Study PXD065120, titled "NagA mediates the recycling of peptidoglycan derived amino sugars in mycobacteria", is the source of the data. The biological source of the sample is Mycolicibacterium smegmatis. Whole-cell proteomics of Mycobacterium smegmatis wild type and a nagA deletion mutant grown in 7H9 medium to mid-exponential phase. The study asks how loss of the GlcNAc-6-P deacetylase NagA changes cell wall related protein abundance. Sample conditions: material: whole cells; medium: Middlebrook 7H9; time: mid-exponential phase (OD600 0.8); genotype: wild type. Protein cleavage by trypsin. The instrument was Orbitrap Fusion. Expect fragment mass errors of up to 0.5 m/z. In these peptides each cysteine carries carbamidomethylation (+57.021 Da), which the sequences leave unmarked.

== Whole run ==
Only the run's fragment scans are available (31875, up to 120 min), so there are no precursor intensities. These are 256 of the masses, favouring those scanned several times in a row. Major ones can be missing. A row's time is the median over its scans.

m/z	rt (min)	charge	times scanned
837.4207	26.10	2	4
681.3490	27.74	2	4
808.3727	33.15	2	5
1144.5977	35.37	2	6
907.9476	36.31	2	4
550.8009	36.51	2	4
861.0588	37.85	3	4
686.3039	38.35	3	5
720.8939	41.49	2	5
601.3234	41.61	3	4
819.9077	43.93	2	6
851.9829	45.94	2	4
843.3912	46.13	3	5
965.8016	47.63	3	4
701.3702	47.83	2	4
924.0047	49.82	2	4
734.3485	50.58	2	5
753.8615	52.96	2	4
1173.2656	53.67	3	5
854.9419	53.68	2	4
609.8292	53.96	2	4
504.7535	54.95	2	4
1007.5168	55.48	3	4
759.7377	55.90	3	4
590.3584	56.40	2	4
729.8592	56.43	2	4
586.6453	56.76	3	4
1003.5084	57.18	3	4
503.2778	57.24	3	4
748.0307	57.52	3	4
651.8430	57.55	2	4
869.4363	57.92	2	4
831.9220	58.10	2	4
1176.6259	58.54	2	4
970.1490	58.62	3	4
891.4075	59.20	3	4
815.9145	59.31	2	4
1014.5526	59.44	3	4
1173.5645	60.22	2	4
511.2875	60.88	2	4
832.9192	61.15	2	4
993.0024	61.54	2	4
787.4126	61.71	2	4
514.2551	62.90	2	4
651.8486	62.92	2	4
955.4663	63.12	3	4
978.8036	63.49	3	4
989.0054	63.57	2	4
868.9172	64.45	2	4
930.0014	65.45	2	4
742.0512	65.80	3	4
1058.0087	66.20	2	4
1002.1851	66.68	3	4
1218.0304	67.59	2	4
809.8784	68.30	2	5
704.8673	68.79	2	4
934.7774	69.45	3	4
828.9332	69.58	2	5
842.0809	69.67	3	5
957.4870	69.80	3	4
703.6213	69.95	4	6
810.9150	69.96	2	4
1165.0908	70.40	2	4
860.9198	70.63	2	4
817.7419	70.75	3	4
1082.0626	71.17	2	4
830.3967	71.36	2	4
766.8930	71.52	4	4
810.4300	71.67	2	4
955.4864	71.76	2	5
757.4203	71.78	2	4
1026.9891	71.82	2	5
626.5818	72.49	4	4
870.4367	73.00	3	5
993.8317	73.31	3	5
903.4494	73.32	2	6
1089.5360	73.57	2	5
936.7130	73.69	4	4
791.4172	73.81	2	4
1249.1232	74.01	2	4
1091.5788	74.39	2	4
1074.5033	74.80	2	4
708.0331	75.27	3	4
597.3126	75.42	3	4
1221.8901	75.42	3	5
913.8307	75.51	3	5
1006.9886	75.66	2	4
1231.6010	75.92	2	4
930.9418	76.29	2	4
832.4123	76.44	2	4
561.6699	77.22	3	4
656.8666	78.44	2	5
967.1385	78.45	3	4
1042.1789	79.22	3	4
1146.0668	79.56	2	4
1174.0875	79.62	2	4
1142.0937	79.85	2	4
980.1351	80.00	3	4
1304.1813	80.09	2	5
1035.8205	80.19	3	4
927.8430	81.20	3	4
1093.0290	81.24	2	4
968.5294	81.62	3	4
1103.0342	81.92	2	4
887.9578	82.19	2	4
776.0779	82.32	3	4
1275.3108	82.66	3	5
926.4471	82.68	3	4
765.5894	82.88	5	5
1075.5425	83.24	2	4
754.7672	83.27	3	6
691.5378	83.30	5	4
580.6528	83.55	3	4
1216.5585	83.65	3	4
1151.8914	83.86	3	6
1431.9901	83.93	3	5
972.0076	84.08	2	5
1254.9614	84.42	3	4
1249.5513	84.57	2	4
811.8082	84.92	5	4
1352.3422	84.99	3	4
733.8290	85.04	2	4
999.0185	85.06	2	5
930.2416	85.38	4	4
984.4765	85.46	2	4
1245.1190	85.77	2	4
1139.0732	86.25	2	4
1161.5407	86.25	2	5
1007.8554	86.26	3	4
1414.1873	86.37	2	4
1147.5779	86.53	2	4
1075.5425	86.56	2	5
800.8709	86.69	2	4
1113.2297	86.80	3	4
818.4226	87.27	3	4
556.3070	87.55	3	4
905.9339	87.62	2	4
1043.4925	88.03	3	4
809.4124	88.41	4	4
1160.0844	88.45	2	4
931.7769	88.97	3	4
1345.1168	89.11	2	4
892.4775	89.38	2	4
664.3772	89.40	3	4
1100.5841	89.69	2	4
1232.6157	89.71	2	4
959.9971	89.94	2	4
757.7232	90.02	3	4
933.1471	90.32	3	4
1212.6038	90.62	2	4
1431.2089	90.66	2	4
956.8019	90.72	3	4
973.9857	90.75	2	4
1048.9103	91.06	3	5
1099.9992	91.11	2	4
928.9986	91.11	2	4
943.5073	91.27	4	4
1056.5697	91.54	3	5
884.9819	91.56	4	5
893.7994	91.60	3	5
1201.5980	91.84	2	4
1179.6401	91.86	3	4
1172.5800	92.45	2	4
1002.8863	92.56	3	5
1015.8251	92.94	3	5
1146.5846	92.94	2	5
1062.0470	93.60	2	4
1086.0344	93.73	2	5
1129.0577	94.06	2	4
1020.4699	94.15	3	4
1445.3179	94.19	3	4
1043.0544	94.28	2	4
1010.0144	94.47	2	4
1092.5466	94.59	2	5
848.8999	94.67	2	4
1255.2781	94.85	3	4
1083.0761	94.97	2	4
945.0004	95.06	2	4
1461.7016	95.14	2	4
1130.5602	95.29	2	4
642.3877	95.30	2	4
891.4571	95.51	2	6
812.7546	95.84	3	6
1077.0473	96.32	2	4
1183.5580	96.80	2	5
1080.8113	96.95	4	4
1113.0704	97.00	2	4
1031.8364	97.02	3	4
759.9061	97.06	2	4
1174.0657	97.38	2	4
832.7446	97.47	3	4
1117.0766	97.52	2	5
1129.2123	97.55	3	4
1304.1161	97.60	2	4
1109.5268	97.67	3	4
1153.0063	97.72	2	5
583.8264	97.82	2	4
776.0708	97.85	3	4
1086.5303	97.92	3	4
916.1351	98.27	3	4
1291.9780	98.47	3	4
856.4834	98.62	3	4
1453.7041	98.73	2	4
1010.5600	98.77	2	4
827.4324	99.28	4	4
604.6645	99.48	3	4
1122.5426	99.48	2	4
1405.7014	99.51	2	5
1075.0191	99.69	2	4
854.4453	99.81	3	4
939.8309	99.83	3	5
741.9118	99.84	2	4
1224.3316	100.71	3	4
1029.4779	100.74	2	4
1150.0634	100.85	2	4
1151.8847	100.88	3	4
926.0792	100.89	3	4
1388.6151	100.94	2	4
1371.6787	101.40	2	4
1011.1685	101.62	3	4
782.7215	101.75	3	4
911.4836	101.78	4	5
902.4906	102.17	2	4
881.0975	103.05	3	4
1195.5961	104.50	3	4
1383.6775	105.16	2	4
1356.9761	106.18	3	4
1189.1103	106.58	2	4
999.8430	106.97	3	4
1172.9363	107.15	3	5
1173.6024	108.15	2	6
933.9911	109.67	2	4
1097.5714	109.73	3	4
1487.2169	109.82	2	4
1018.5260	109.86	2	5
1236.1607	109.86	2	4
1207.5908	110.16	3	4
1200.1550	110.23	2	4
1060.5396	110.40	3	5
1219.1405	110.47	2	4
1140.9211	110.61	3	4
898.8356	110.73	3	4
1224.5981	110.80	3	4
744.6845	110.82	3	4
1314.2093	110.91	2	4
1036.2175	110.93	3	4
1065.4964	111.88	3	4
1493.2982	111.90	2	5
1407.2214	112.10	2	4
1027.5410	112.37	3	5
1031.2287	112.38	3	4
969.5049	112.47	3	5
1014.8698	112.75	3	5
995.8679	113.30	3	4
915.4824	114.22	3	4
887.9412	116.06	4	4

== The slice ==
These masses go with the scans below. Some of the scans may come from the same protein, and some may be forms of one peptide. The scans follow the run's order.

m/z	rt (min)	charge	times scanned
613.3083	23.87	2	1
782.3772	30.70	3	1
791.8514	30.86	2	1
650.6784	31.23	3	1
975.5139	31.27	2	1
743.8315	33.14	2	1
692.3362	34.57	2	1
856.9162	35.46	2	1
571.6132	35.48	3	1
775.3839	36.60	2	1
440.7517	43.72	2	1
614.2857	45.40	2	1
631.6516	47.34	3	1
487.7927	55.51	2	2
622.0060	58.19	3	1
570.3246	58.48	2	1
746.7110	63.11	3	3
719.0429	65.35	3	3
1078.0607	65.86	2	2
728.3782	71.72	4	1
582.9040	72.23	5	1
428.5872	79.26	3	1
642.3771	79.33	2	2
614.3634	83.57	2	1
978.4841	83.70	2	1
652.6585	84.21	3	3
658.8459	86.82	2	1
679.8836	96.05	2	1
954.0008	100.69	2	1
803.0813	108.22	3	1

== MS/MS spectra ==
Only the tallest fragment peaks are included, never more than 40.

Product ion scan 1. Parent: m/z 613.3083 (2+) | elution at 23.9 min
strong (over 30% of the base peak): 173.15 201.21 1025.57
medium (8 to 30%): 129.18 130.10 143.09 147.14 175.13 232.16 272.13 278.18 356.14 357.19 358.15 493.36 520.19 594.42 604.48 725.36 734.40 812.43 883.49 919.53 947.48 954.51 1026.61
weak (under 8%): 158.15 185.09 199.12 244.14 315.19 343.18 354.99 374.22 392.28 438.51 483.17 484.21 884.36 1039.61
Likeliest peptide: TVAAASMTTSGTK [0.99]
Source protein: (S)-3-amino-2-methylpropionate transaminase (MSMEI_2427, I7FBL3)
Interpreted peaks: [(129.18, "y1-H2O"), (147.14, "y1"), (173.15, "a2"), (201.21, "b2"), (244.14, "a3"), (272.13, "b3"), (315.19, "a4"), (343.18, "b4"), (374.22, "y4-H2O"), (392.28, "y4"), (483.17, "b6-H2O"), (493.36, "y5"), (594.42, "y6"), (604.48, "p-H2O++"), (725.36, "y7"), (812.43, "y8"), (883.49, "y9"), (884.36, "y9 M+1"), (954.51, "y10"), (1025.57, "y11"), (1026.61, "y11 M+1")]

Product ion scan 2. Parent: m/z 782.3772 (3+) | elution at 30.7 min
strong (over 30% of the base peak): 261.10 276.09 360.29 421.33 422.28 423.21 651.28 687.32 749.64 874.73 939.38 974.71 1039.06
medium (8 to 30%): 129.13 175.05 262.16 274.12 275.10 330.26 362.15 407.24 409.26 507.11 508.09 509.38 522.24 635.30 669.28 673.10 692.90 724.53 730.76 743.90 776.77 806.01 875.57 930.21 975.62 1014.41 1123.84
Likeliest peptide: VGLQAEHYNRYPHEFSGGQR [0.99]
Source protein: Oligopeptide transport ATP-binding protein AppF (MSMEG_0639, A0QQ61)
Interpreted peaks: [(129.13, "a2"), (175.05, "y1"), (360.29, "y3"), (507.11, "b9++"), (651.28, "y6"), (692.90, "y17+++"), (724.53, "y12++ or b19+++"), (749.64, "y19+++"), (776.77, "p-H2O+++"), (806.01, "y13++"), (874.73, "y14++"), (939.38, "y15++"), (974.71, "y16++"), (1014.41, "y9"), (1123.84, "y19++")]

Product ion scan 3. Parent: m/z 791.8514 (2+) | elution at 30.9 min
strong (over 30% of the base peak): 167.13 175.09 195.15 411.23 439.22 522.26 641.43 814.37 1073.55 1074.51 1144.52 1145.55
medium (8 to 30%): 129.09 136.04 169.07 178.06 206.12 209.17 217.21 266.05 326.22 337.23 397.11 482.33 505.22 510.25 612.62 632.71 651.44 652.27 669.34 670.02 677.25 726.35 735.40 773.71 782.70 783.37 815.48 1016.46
Likeliest peptide: LMGHAGSDYEPSYR [0.99]
Source protein: Transketolase, central region (MSMEG_2467, A0QV69)
Interpreted peaks: [(136.04, "Y immonium"), (175.09, "y1"), (217.21, "a2"), (411.23, "a4"), (439.22, "b4"), (482.33, "a5"), (505.22, "y4-NH3"), (510.25, "b5"), (522.26, "y4"), (641.43, "y11++"), (651.44, "y5"), (670.02, "y12++"), (726.35, "y13-H2O++"), (735.40, "y13++"), (782.70, "p-H2O++"), (814.37, "y6"), (815.48, "y6 M+1"), (1016.46, "y8"), (1073.55, "y9"), (1074.51, "y9 M+1"), (1144.52, "y10"), (1145.55, "y10 M+1")]

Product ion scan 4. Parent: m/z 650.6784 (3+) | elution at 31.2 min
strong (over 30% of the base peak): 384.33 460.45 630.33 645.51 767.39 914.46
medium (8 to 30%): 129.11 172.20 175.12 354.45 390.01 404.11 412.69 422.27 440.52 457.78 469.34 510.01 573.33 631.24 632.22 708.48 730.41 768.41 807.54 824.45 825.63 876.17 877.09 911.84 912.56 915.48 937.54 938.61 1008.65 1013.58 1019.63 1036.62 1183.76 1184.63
Likeliest peptide: QATGRPNVIVFHGGFHGR [0.99]
Source protein: (S)-3-amino-2-methylpropionate transaminase (MSMEI_2427, I7FBL3)
Interpreted peaks: [(172.20, "a2"), (175.12, "y1"), (384.33, "y7++"), (412.69, "b8++"), (457.78, "y8++"), (460.45, "b9-H2O++"), (469.34, "b9++"), (510.01, "b10-H2O++"), (573.33, "y5"), (630.33, "y6"), (631.24, "y6 M+1"), (767.39, "y7"), (768.41, "y7 M+1"), (824.45, "b8"), (876.17, "y16++"), (911.84, "y17++"), (914.46, "y8"), (915.48, "y8 M+1"), (937.54, "b9"), (938.61, "b9 M+1"), (1013.58, "y9"), (1019.63, "b10-NH3"), (1036.62, "b10"), (1183.76, "b11"), (1184.63, "b11 M+1")]

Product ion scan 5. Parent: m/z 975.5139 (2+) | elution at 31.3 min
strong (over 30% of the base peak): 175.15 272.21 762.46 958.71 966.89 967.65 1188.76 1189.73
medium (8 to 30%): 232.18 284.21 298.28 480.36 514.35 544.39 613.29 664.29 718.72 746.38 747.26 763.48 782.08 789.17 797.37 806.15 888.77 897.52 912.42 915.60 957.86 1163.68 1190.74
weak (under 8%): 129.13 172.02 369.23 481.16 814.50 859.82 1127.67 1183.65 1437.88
Likeliest peptide: QATGRPNVIVFHGGFHGR [0.90]
Source protein: (S)-3-amino-2-methylpropionate transaminase (MSMEI_2427, I7FBL3)
Interpreted peaks: [(172.02, "a2"), (175.15, "y1"), (232.18, "y2"), (284.21, "b3-NH3"), (369.23, "y3"), (514.35, "b5"), (613.29, "y6-NH3 or y11++"), (718.72, "y13++"), (797.37, "y14++"), (859.82, "b16++"), (888.77, "b17++"), (897.52, "y8-NH3"), (966.89, "p-H2O++"), (1183.65, "b11")]

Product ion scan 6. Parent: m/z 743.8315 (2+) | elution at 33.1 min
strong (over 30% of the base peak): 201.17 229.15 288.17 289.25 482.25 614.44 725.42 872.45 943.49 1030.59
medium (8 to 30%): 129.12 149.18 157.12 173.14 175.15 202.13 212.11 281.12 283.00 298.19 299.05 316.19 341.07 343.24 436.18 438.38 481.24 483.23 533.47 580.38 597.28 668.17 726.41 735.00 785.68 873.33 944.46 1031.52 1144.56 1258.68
Likeliest peptide: VENNSAFGADGYSR [0.99]
Source protein: acetolactate synthase (MSMEG_4460, A0R0P5)
Interpreted peaks: [(157.12, "y1-H2O"), (175.15, "y1"), (201.17, "a2"), (212.11, "b2-NH3"), (229.15, "b2"), (343.24, "b3"), (482.25, "y4"), (483.23, "y4 M+1"), (597.28, "y5 or b6-H2O"), (725.42, "y7"), (726.41, "y7 M+1"), (735.00, "p-H2O++"), (872.45, "y8"), (873.33, "y8 M+1"), (943.49, "y9"), (944.46, "y9 M+1"), (1030.59, "y10"), (1031.52, "y10 M+1"), (1144.56, "y11"), (1258.68, "y12")]

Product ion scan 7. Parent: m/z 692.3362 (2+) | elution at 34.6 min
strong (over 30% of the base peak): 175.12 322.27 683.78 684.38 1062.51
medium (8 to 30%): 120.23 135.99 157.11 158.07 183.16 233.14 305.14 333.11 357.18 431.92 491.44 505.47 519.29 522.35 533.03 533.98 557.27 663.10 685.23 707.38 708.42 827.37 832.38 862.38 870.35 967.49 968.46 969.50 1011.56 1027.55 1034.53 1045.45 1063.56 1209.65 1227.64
Likeliest peptide: RAEAEQFTEFR [0.99]
Source protein: Glyoxalase/bleomycin resistance protein/dioxygenase (MSMEG_4313, A0R0A1)
Interpreted peaks: [(120.23, "F immonium"), (157.11, "y1-H2O"), (175.12, "y1"), (305.14, "y2-NH3"), (322.27, "y2"), (357.18, "b3"), (557.27, "b5"), (683.78, "p-H2O++"), (827.37, "y6"), (832.38, "b7"), (1027.55, "y8"), (1034.53, "a9"), (1045.45, "b9-NH3"), (1062.51, "b9"), (1063.56, "b9 M+1"), (1209.65, "b10"), (1227.64, "y10")]

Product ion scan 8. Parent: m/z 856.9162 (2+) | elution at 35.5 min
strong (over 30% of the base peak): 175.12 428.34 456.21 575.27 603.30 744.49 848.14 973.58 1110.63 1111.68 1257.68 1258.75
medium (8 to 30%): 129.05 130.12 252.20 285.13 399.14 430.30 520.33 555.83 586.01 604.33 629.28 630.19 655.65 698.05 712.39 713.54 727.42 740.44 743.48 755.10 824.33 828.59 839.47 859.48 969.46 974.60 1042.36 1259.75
Likeliest peptide: GFGGHFHNDNSIAAIR [0.99]
Source protein: Transketolase, central region (MSMEG_2467, A0QV69)
Interpreted peaks: [(175.12, "y1"), (430.30, "y4"), (456.21, "b5"), (555.83, "y10++"), (575.27, "a6"), (586.01, "b11++"), (603.30, "b6"), (604.33, "b6 M+1"), (629.28, "y11++"), (698.05, "y12++"), (712.39, "a7"), (727.42, "y7-NH3"), (740.44, "b7"), (744.49, "y7"), (755.10, "y14++"), (828.59, "y15++"), (848.14, "p-H2O++"), (859.48, "y8"), (969.46, "b9"), (973.58, "y9"), (974.60, "y9 M+1"), (1110.63, "y10"), (1111.68, "y10 M+1"), (1257.68, "y11")]

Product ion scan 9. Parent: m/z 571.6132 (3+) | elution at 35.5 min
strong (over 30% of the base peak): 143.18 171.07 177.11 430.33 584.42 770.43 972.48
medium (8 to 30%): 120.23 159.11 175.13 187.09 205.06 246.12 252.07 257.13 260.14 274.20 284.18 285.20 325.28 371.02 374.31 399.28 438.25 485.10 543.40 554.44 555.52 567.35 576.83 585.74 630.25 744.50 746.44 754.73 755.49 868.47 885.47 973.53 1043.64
Same neutral mass as scan 8, in a different charge state and at about the same time. Shared peaks include scan 8's b11++, y1, y4, y7 and y14++.
Likeliest peptide: GFGGHFHNDNSIAAIR [0.99]
Source protein: Transketolase, central region (MSMEG_2467, A0QV69)
Interpreted peaks: [(120.23, "F immonium"), (175.13, "y1"), (177.11, "a2"), (187.09, "b2-H2O"), (205.06, "b2"), (371.02, "y10+++ or b7++"), (430.33, "y4"), (438.25, "b5-H2O"), (543.40, "y5"), (576.83, "b11-H2O++"), (585.74, "b11++"), (744.50, "y7"), (754.73, "y14++")]

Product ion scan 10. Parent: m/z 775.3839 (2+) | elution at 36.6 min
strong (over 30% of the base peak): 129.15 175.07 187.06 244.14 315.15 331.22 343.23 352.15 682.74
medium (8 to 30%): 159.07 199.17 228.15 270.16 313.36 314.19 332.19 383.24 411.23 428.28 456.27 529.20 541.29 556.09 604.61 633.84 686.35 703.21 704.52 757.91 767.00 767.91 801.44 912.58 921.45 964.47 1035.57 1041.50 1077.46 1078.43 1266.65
Likeliest peptide: GEGVLLYDEQDRR [0.99]
Source protein: (S)-3-amino-2-methylpropionate transaminase (MSMEI_2427, I7FBL3)
Interpreted peaks: [(159.07, "a2"), (175.07, "y1"), (187.06, "b2"), (244.14, "b3"), (314.19, "y2-NH3"), (315.15, "a4"), (331.22, "y2"), (343.23, "b4"), (428.28, "a5 or y3-H2O"), (456.27, "b5"), (541.29, "a6"), (604.61, "y9++"), (682.74, "y11++"), (686.35, "y5-NH3"), (703.21, "y5"), (801.44, "y6-NH3"), (964.47, "y7-NH3"), (1077.46, "y8-NH3"), (1078.43, "y8-NH3 M+1")]

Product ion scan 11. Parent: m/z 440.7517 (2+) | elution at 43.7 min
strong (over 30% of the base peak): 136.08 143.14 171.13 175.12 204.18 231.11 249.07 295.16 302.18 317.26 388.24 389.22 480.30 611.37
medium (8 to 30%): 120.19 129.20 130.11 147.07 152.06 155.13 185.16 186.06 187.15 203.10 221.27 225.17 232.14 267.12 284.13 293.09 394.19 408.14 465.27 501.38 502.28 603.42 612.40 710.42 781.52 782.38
Likeliest peptide: VAVMYLGK [0.99]
Source protein: Oligopeptide transport ATP-binding protein AppF (MSMEG_0639, A0QQ61)
Interpreted peaks: [(129.20, "y1-H2O"), (136.08, "Y immonium"), (143.14, "a2"), (147.07, "y1"), (171.13, "b2"), (186.06, "y2-H2O"), (187.15, "y2-NH3"), (204.18, "y2"), (317.26, "y3"), (480.30, "y4"), (611.37, "y5"), (612.40, "y5 M+1"), (710.42, "y6"), (781.52, "y7")]

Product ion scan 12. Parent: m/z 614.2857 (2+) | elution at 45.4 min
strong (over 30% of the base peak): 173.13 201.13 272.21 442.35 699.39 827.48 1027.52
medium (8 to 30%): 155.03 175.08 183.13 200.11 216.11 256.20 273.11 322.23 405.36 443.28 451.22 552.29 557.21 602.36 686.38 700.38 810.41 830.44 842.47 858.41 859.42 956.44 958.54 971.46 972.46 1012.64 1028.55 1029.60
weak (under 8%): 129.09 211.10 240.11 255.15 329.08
Against scan 7, this peptide measures about 156.10 Da lighter. The peaks in common include that scan's y1, y2, y6 and y8. Shifted by that mass: scan 7's b3 to 201.13 (b2 here).
Likeliest peptide: AEAEQFTEFR [0.99]
Source protein: Glyoxalase/bleomycin resistance protein/dioxygenase (MSMEG_4313, A0R0A1)
Interpreted peaks: [(173.13, "a2"), (175.08, "y1"), (183.13, "b2-H2O"), (201.13, "b2"), (255.15, "b3-NH3"), (272.21, "b3"), (322.23, "y2"), (405.36, "y6-H2O++"), (451.22, "y3"), (552.29, "y4"), (699.39, "y5"), (700.38, "y5 M+1"), (810.41, "y6-NH3"), (827.48, "y6"), (956.44, "y7"), (1027.52, "y8"), (1028.55, "y8 M+1")]

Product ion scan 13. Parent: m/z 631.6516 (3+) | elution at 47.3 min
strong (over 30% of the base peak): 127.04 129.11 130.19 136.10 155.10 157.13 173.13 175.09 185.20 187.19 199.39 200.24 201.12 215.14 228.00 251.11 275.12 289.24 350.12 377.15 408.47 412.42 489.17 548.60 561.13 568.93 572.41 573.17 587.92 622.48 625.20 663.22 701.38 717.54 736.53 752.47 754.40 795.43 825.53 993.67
Likeliest peptide: IVHHTLGDGDFEHFLR [0.90]
Source protein: Alpha-keto-acid decarboxylase (kdc, A0R480)
Interpreted peaks: [(157.13, "y1-H2O"), (175.09, "y1"), (185.20, "a2"), (350.12, "b3"), (561.13, "y14+++"), (572.41, "y4"), (701.38, "y5 or b6")]

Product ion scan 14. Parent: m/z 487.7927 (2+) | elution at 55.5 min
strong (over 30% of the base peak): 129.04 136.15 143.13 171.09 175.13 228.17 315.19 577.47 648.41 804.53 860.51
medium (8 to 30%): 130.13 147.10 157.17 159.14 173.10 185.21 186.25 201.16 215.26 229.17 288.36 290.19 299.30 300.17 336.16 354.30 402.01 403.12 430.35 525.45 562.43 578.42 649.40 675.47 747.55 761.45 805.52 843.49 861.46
Likeliest peptide: AVGVAFAIAR [0.99]
Source protein: Transketolase, central region (MSMEG_2467, A0QV69)
Interpreted peaks: [(143.13, "a2"), (157.17, "y1-H2O"), (171.09, "b2"), (175.13, "y1"), (228.17, "b3"), (299.30, "a4"), (430.35, "y4"), (577.47, "y5"), (578.42, "y5 M+1"), (648.41, "y6"), (649.40, "y6 M+1"), (747.55, "y7"), (804.53, "y8"), (805.52, "y8 M+1")]

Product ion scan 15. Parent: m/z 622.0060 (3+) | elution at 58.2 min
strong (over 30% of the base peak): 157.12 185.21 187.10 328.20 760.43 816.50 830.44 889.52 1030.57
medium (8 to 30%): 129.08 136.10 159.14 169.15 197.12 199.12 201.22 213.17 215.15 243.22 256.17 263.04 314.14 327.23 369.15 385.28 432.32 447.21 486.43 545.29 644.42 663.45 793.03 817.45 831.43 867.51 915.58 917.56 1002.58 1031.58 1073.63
Likeliest peptide: RPGPALAGQSVGEVLDAAR [0.90]
Source protein: TIGR03089 family protein (MSMEG_1823, A0QTF6)
Interpreted peaks: [(129.08, "a1"), (157.12, "y1-H2O"), (159.14, "y3++"), (432.32, "y4"), (545.29, "y5"), (644.42, "y6"), (663.45, "b7"), (830.44, "y8"), (831.43, "y8 M+1"), (917.56, "b10-H2O"), (1073.63, "b12-H2O")]

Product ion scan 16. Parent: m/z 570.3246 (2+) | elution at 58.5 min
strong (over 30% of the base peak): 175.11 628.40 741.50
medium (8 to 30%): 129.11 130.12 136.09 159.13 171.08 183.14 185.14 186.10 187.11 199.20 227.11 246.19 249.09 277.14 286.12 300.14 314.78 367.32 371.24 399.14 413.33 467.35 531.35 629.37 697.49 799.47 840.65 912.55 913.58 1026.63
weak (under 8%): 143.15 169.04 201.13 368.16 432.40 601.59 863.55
Likeliest peptide: LGEVLPAGLDR [0.99]
Source protein: (S)-3-amino-2-methylpropionate transaminase (MSMEI_2427, I7FBL3)
Interpreted peaks: [(143.15, "a2"), (171.08, "b2"), (175.11, "y1"), (300.14, "b3"), (314.78, "y6++"), (371.24, "a4 or y7++"), (399.14, "b4"), (531.35, "y5"), (628.40, "y6"), (629.37, "y6 M+1"), (741.50, "y7"), (840.65, "y8"), (1026.63, "y10")]

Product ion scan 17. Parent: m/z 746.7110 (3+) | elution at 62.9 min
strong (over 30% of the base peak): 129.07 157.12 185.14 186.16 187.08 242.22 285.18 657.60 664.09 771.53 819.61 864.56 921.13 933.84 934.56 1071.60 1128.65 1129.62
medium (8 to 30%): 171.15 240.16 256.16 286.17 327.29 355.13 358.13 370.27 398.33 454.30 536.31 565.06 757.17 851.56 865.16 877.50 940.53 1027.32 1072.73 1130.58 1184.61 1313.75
Likeliest peptide: VGQIIGEPMELHGLSSGAETGR [0.90]
Source protein: Oligopeptide transport ATP-binding protein AppF (MSMEG_0639, A0QQ61)
Interpreted peaks: [(129.07, "a2"), (157.12, "b2"), (285.18, "b3"), (358.13, "y11+++"), (370.27, "a4"), (398.33, "b4"), (536.31, "y11++"), (657.60, "y13++"), (771.53, "y15++"), (864.56, "y17++"), (877.50, "y9"), (921.13, "y18++"), (934.56, "y10"), (1071.60, "y11"), (1072.73, "y11 M+1"), (1184.61, "y12"), (1313.75, "y13")]

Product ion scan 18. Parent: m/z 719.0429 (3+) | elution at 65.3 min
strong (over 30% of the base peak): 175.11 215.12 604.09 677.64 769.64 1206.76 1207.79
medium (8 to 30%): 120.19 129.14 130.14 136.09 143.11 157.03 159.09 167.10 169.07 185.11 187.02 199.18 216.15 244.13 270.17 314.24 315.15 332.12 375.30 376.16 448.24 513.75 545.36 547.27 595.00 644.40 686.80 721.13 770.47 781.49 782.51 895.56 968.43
Likeliest peptide: VDSSSAAPSFPTLNHVAVTVR [0.99]
Source protein: Glyoxalase/bleomycin resistance protein/dioxygenase (MSMEG_4313, A0R0A1)
Interpreted peaks: [(120.19, "F immonium"), (175.11, "y1"), (215.12, "b2"), (375.30, "y3"), (448.24, "a5 or y8++"), (545.36, "y5"), (547.27, "b6"), (595.00, "y11-H2O++"), (604.09, "y11++"), (644.40, "y6"), (677.64, "y12++"), (721.13, "y13++"), (769.64, "y14++"), (781.49, "y7"), (895.56, "y8"), (1206.76, "y11"), (1207.79, "y11 M+1")]

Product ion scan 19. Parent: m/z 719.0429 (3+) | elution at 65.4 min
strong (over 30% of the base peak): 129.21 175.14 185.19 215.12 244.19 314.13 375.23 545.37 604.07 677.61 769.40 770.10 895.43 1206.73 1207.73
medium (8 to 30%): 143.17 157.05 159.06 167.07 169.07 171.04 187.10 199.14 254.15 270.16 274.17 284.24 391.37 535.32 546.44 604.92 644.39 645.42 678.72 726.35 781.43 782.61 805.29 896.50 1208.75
Same precursor as scan 18 and at about the same time. The peaks in common include scan 18's y5, y6, y7, y8, y11, y11++, y12++ and y14++.
Likeliest peptide: VDSSSAAPSFPTLNHVAVTVR [0.99]
Source protein: Glyoxalase/bleomycin resistance protein/dioxygenase (MSMEG_4313, A0R0A1)
Interpreted peaks: [(157.05, "y1-H2O"), (175.14, "y1"), (187.10, "a2"), (215.12, "b2"), (274.17, "y2 or a3"), (284.24, "b3-H2O"), (375.23, "y3"), (391.37, "y7++"), (545.37, "y5"), (604.07, "y11++"), (644.39, "y6"), (677.61, "y12++"), (769.40, "y14++"), (781.43, "y7"), (805.29, "y15++"), (895.43, "y8"), (896.50, "y8 M+1"), (1206.73, "y11"), (1207.73, "y11 M+1")]

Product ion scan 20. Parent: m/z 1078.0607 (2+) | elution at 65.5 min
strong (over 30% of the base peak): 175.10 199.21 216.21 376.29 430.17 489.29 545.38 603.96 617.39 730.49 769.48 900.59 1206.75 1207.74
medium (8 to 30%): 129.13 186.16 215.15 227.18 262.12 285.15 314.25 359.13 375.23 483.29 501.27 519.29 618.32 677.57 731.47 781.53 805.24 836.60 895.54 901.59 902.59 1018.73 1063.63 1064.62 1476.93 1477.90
The same neutral mass as scan 18, in a different charge state and at about the same time. Shared peaks include that scan's y3, y5, y7, y8, y11, y11++, y12++ and y14++.
Likeliest peptide: VDSSSAAPSFPTLNHVAVTVR [0.99]
Source protein: Glyoxalase/bleomycin resistance protein/dioxygenase (MSMEG_4313, A0R0A1)
Interpreted peaks: [(175.10, "y1"), (215.15, "b2"), (285.15, "b3-NH3"), (375.23, "y3"), (519.29, "a6"), (545.38, "y5"), (603.96, "y11++"), (618.32, "b7"), (677.57, "y12++"), (769.48, "y14++"), (781.53, "y7"), (805.24, "y15++"), (895.54, "y8"), (1206.75, "y11"), (1207.74, "y11 M+1")]

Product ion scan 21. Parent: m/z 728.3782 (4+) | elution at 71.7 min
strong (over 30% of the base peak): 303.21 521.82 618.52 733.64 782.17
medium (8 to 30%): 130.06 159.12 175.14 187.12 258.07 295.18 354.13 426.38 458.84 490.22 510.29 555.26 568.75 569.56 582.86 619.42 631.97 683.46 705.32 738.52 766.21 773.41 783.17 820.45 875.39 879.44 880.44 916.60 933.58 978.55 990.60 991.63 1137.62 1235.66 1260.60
Likeliest peptide: TDAGFHHIVWALPGGTLFGIHQHDKR [0.99]
Source protein: Glyoxalase/bleomycin resistance protein/dioxygenase (MSMEG_4313, A0R0A1)
Interpreted peaks: [(159.12, "W immonium"), (175.14, "y1"), (303.21, "y2"), (490.22, "b9++"), (521.82, "y14+++"), (555.26, "y4"), (569.56, "y9++"), (582.86, "b10++"), (618.52, "b11++"), (683.46, "y5"), (733.64, "y13++"), (766.21, "b7"), (782.17, "y14++"), (820.45, "y6"), (875.39, "y23+++"), (879.44, "b8"), (933.58, "y7"), (978.55, "b9"), (990.60, "y8"), (991.63, "y8 M+1"), (1137.62, "y9"), (1235.66, "b11")]

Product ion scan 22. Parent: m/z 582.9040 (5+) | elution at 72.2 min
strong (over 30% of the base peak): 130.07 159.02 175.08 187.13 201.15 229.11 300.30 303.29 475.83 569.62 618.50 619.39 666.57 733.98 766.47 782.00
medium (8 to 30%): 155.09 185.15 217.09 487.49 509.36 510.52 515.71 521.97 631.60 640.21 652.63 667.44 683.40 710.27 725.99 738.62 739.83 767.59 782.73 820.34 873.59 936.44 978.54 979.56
Same neutral mass as scan 21, at another charge. Recurring here: scan 21's b11++, y1, y2, y5, y6, y9++, y14++ and y14+++.
Likeliest peptide: TDAGFHHIVWALPGGTLFGIHQHDKR [0.90]
Source protein: Glyoxalase/bleomycin resistance protein/dioxygenase (MSMEG_4313, A0R0A1)
Interpreted peaks: [(159.02, "W immonium"), (175.08, "y1"), (217.09, "b2"), (303.29, "y2"), (521.97, "y14+++"), (569.62, "y9++"), (618.50, "b11++"), (683.40, "y5"), (766.47, "b7"), (767.59, "b7 M+1"), (782.00, "y14++"), (820.34, "y6"), (978.54, "b9"), (979.56, "b9 M+1")]

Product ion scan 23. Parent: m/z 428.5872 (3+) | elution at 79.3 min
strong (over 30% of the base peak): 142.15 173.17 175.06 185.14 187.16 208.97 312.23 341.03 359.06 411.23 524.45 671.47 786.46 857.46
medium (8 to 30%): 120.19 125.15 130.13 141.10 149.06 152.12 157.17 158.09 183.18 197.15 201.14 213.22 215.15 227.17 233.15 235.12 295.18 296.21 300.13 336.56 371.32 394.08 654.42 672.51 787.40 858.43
Likeliest peptide: LTVLADFLVHR [0.99]
Source protein: Alpha-keto-acid decarboxylase (kdc, A0R480)
Interpreted peaks: [(120.19, "F immonium"), (157.17, "y1-H2O"), (175.06, "y1"), (187.16, "a2"), (197.15, "b2-H2O"), (215.15, "b2"), (295.18, "y2-NH3"), (312.23, "y2"), (336.56, "y5++"), (394.08, "y6++"), (411.23, "y3"), (524.45, "y4"), (654.42, "y5-NH3"), (671.47, "y5"), (672.51, "y5 M+1"), (786.46, "y6"), (787.40, "y6 M+1"), (857.46, "y7"), (858.43, "y7 M+1")]

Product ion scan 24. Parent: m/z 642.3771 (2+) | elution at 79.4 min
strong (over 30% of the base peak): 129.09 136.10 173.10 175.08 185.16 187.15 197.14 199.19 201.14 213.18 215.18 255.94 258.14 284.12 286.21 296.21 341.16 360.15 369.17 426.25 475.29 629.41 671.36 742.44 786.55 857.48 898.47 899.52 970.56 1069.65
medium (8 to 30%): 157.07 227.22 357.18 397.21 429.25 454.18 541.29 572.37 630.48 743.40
The same neutral mass as scan 23, in a different charge state and at about the same time. The peaks in common include scan 23's b2, y1, y5, y6 and y7.
Likeliest peptide: LTVLADFLVHR [0.99]
Source protein: Alpha-keto-acid decarboxylase (kdc, A0R480)
Interpreted peaks: [(157.07, "y1-H2O"), (175.08, "y1"), (187.15, "a2"), (197.14, "b2-H2O"), (215.18, "b2"), (286.21, "a3"), (296.21, "b3-H2O"), (429.25, "y7++"), (671.36, "y5"), (742.44, "b7-H2O"), (743.40, "b7-H2O M+1"), (786.55, "y6"), (857.48, "y7"), (970.56, "y8"), (1069.65, "y9")]

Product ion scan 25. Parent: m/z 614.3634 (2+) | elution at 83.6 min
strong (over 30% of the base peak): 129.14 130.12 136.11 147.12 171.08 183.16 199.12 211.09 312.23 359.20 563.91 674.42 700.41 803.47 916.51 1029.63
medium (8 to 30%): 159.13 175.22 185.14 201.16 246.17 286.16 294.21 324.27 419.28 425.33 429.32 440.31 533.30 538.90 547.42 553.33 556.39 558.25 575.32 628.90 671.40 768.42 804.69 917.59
Likeliest peptide: TPLLEVTDLVK [0.99]
Source protein: Oligopeptide transport ATP-binding protein AppF (MSMEG_0639, A0QQ61)
Interpreted peaks: [(129.14, "y1-H2O"), (147.12, "y1"), (171.08, "a2"), (199.12, "b2"), (246.17, "y2"), (294.21, "b3-H2O"), (312.23, "b3"), (359.20, "y3"), (425.33, "b4"), (558.25, "y5-NH3"), (563.91, "y10++"), (575.32, "y5"), (674.42, "y6"), (803.47, "y7"), (916.51, "y8"), (917.59, "y8 M+1"), (1029.63, "y9")]

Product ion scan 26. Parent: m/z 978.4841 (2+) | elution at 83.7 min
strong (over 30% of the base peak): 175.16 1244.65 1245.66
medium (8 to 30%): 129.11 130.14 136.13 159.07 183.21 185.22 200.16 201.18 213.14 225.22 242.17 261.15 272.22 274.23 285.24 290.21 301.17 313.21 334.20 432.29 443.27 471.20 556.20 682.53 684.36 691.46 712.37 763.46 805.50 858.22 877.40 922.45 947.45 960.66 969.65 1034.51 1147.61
Likeliest peptide: GAIAFDHPLSAASWIEDR [0.99]
Source protein: acetolactate synthase (MSMEG_4460, A0R0P5)
Interpreted peaks: [(129.11, "b2"), (159.07, "W immonium"), (175.16, "y1"), (242.17, "b3"), (272.22, "y2-H2O"), (285.24, "a4"), (290.21, "y2"), (313.21, "b4"), (432.29, "a5"), (443.27, "b5-NH3"), (682.53, "y12-H2O++"), (684.36, "a7"), (691.46, "y12++"), (712.37, "b7"), (805.50, "y6"), (858.22, "y15++"), (922.45, "b9"), (947.45, "y8"), (969.65, "p-H2O++"), (1034.51, "y9"), (1147.61, "y10"), (1244.65, "y11"), (1245.66, "y11 M+1")]

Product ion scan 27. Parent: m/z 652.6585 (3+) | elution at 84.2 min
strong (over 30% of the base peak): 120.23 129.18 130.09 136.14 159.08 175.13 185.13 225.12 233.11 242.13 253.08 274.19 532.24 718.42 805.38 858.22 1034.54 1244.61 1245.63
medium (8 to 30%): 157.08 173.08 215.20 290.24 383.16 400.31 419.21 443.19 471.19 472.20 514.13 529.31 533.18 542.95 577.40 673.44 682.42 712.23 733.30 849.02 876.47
The same neutral mass as scan 26, at another charge. Shared peaks include that scan's b3, b7, y1, y2, y6, y9, y11 and y15++.
Likeliest peptide: GAIAFDHPLSAASWIEDR [0.99]
Source protein: acetolactate synthase (MSMEG_4460, A0R0P5)
Interpreted peaks: [(120.23, "F immonium"), (129.18, "b2"), (157.08, "y1-H2O or b4++"), (159.08, "W immonium"), (175.13, "y1"), (242.13, "b3"), (290.24, "y2"), (419.21, "y3"), (532.24, "y4"), (542.95, "y14-H2O+++ or y14-NH3+++"), (682.42, "y12-H2O++"), (712.23, "b7"), (718.42, "y5"), (805.38, "y6"), (849.02, "y15-H2O++"), (858.22, "y15++"), (876.47, "y7"), (1034.54, "y9"), (1244.61, "y11"), (1245.63, "y11 M+1")]

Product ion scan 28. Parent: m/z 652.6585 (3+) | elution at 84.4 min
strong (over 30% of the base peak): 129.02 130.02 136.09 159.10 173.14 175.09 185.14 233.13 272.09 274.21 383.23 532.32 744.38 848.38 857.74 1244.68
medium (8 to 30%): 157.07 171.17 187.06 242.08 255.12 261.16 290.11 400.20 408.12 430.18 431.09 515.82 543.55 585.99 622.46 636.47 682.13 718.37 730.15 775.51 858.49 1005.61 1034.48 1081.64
The same precursor as scan 27 and at about the same time. Recurring here: scan 27's b3, y1, y2, y4, y5, y9, y11 and y15++.
Likeliest peptide: GAIAFDHPLSAASWIEDR [0.90]
Source protein: acetolactate synthase (MSMEG_4460, A0R0P5)
Interpreted peaks: [(129.02, "b2"), (157.07, "y1-H2O or b4++"), (159.10, "W immonium"), (175.09, "y1"), (242.08, "b3"), (272.09, "y2-H2O"), (290.11, "y2"), (532.32, "y4"), (718.37, "y5"), (857.74, "y15++"), (1034.48, "y9"), (1244.68, "y11")]

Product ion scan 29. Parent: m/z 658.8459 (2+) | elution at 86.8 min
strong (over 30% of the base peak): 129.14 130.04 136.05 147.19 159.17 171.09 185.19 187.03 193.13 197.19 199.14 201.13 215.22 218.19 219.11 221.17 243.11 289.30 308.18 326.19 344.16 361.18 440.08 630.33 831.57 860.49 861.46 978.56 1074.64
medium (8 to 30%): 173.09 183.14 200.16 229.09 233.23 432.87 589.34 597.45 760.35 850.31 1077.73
Likeliest peptide: ELTLDDAVVWR [0.99]
Source protein: UPF0225 protein MSMEI_1880 (MSMEI_1880, I7FZ41)
Interpreted peaks: [(159.17, "W immonium"), (215.22, "a2"), (243.11, "b2"), (326.19, "b3-H2O"), (344.16, "b3"), (361.18, "y2"), (630.33, "y5"), (860.49, "y7"), (861.46, "y7 M+1"), (1074.64, "y9")]

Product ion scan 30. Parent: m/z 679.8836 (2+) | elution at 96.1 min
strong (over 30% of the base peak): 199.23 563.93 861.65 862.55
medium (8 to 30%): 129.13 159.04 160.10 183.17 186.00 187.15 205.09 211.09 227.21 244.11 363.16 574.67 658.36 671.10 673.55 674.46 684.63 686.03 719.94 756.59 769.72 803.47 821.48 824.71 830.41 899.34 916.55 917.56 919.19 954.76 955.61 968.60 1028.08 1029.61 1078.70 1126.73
Against scan 25, this peptide measures about 131.04 Da heavier. The peaks in common include that scan's y7, y8, y9 and y10++.
Likeliest peptide: MTPLLEVTDLVK [0.90]
Source protein: Oligopeptide transport ATP-binding protein AppF (MSMEG_0639, A0QQ61)
Interpreted peaks: [(129.13, "y1-H2O"), (205.09, "a2"), (563.93, "y10++"), (671.10, "p-H2O++"), (803.47, "y7"), (916.55, "y8"), (917.56, "y8 M+1"), (1029.61, "y9"), (1126.73, "y10")]

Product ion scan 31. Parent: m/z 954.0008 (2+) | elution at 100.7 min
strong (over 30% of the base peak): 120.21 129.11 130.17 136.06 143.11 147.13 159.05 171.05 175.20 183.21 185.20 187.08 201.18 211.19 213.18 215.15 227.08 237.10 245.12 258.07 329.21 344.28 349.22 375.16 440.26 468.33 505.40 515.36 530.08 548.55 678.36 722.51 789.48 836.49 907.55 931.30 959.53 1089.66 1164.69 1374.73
Likeliest peptide: GLASGFPLSGIAASSELMAK [0.90]
Source protein: (S)-3-amino-2-methylpropionate transaminase (MSMEI_2427, I7FBL3)
Interpreted peaks: [(120.21, "F immonium"), (129.11, "y1-H2O"), (143.11, "a2"), (147.13, "y1"), (171.05, "b2"), (329.21, "b4"), (349.22, "y3"), (515.36, "b6-H2O"), (678.36, "y6"), (836.49, "y8"), (907.55, "y9"), (1164.69, "y12"), (1374.73, "y14")]

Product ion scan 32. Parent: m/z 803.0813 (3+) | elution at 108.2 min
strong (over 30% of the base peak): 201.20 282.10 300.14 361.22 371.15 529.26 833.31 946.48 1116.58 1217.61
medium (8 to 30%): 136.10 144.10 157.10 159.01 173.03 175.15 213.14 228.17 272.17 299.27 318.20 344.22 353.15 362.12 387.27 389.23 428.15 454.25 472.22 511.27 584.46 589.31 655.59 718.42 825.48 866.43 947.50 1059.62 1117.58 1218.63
Likeliest peptide: DLQEEFGLSYLFVAHDLGVVR [0.60]
Source protein: Oligopeptide transport ATP-binding protein AppF (MSMEG_0639, A0QQ61), if the peptide is right
Interpreted peaks: [(136.10, "Y immonium"), (157.10, "y1-H2O"), (175.15, "y1"), (201.20, "a2"), (272.17, "y5++"), (866.43, "y8")]

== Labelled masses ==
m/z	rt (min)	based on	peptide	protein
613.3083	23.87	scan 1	TVAAASMTTSGTK	(S)-3-amino-2-methylpropionate transaminase (I7FBL3)
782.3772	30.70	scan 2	VGLQAEHYNRYPHEFSGGQR	Oligopeptide transport ATP-binding protein AppF (A0QQ61)
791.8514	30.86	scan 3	LMGHAGSDYEPSYR	Transketolase, central region (A0QV69)
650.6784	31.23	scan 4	QATGRPNVIVFHGGFHGR	(S)-3-amino-2-methylpropionate transaminase (I7FBL3)
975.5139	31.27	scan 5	QATGRPNVIVFHGGFHGR	(S)-3-amino-2-methylpropionate transaminase (I7FBL3)
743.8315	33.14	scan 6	VENNSAFGADGYSR	acetolactate synthase (A0R0P5)
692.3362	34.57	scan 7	RAEAEQFTEFR	Glyoxalase/bleomycin resistance protein/dioxygenase (A0R0A1)
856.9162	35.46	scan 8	GFGGHFHNDNSIAAIR	Transketolase, central region (A0QV69)
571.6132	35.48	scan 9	GFGGHFHNDNSIAAIR	Transketolase, central region (A0QV69)
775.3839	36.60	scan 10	GEGVLLYDEQDRR	(S)-3-amino-2-methylpropionate transaminase (I7FBL3)
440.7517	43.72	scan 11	VAVMYLGK	Oligopeptide transport ATP-binding protein AppF (A0QQ61)
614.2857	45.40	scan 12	AEAEQFTEFR	Glyoxalase/bleomycin resistance protein/dioxygenase (A0R0A1)
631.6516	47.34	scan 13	IVHHTLGDGDFEHFLR	kdc
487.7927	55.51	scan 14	AVGVAFAIAR	Transketolase, central region (A0QV69)
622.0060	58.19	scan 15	RPGPALAGQSVGEVLDAAR	TIGR03089 family protein (A0QTF6)
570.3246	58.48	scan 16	LGEVLPAGLDR	(S)-3-amino-2-methylpropionate transaminase (I7FBL3)
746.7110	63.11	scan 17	VGQIIGEPMELHGLSSGAETGR	Oligopeptide transport ATP-binding protein AppF (A0QQ61)
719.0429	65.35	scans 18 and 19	VDSSSAAPSFPTLNHVAVTVR	Glyoxalase/bleomycin resistance protein/dioxygenase (A0R0A1)
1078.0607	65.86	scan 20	VDSSSAAPSFPTLNHVAVTVR	Glyoxalase/bleomycin resistance protein/dioxygenase (A0R0A1)
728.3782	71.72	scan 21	TDAGFHHIVWALPGGTLFGIHQHDKR	Glyoxalase/bleomycin resistance protein/dioxygenase (A0R0A1)
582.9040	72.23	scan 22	TDAGFHHIVWALPGGTLFGIHQHDKR	Glyoxalase/bleomycin resistance protein/dioxygenase (A0R0A1)
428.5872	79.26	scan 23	LTVLADFLVHR	kdc
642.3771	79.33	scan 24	LTVLADFLVHR	kdc
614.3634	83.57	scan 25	TPLLEVTDLVK	Oligopeptide transport ATP-binding protein AppF (A0QQ61)
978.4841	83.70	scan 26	GAIAFDHPLSAASWIEDR	acetolactate synthase (A0R0P5)
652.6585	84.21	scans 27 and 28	GAIAFDHPLSAASWIEDR	acetolactate synthase (A0R0P5)
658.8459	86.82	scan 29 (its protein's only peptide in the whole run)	ELTLDDAVVWR	UPF0225 protein MSMEI_1880 (I7FZ41) (rests on one peptide)
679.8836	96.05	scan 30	MTPLLEVTDLVK	Oligopeptide transport ATP-binding protein AppF (A0QQ61)
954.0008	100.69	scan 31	GLASGFPLSGIAASSELMAK	(S)-3-amino-2-methylpropionate transaminase (I7FBL3)
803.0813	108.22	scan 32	DLQEEFGLSYLFVAHDLGVVR (uncertain)	Oligopeptide transport ATP-binding protein AppF (A0QQ61), if the peptide is right

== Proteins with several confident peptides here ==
- Scans 1, 4, 5, 10, 16 and 31: 5 peptides of (S)-3-amino-2-methylpropionate transaminase (MSMEI_2427, I7FBL3). These scans cover residues 19-31, 82-92, 112-142 and 262-281 of its 417 residues.
- Scans 2, 11, 17, 25 and 30: 5 peptides of Oligopeptide transport ATP-binding protein AppF (MSMEG_0639, A0QQ61). These scans cover residues 1-12, 112-133, 142-161 and 226-233 of its 336 residues. Scan 32 may belong here too.
- Scans 3, 8, 9 and 14: 3 peptides of Transketolase, central region (MSMEG_2467, A0QV69). These scans cover residues 157-166, 285-298 and 506-521 of its 719 residues.
- Scans 6, 26, 27 and 28: 2 peptides of acetolactate synthase (MSMEG_4460, A0R0P5). These scans cover residues 49-62 and 244-261 of its 540 residues.
- Scans 7, 12, 18, 19, 20, 21 and 22: 4 peptides of Glyoxalase/bleomycin resistance protein/dioxygenase (MSMEG_4313, A0R0A1). These scans cover residues 2-22 and 45-80 of its 138 residues.
- Scans 13, 23 and 24: 2 peptides of Alpha-keto-acid decarboxylase (kdc, A0R480). These scans cover residues 114-129 and 212-222 of its 555 residues.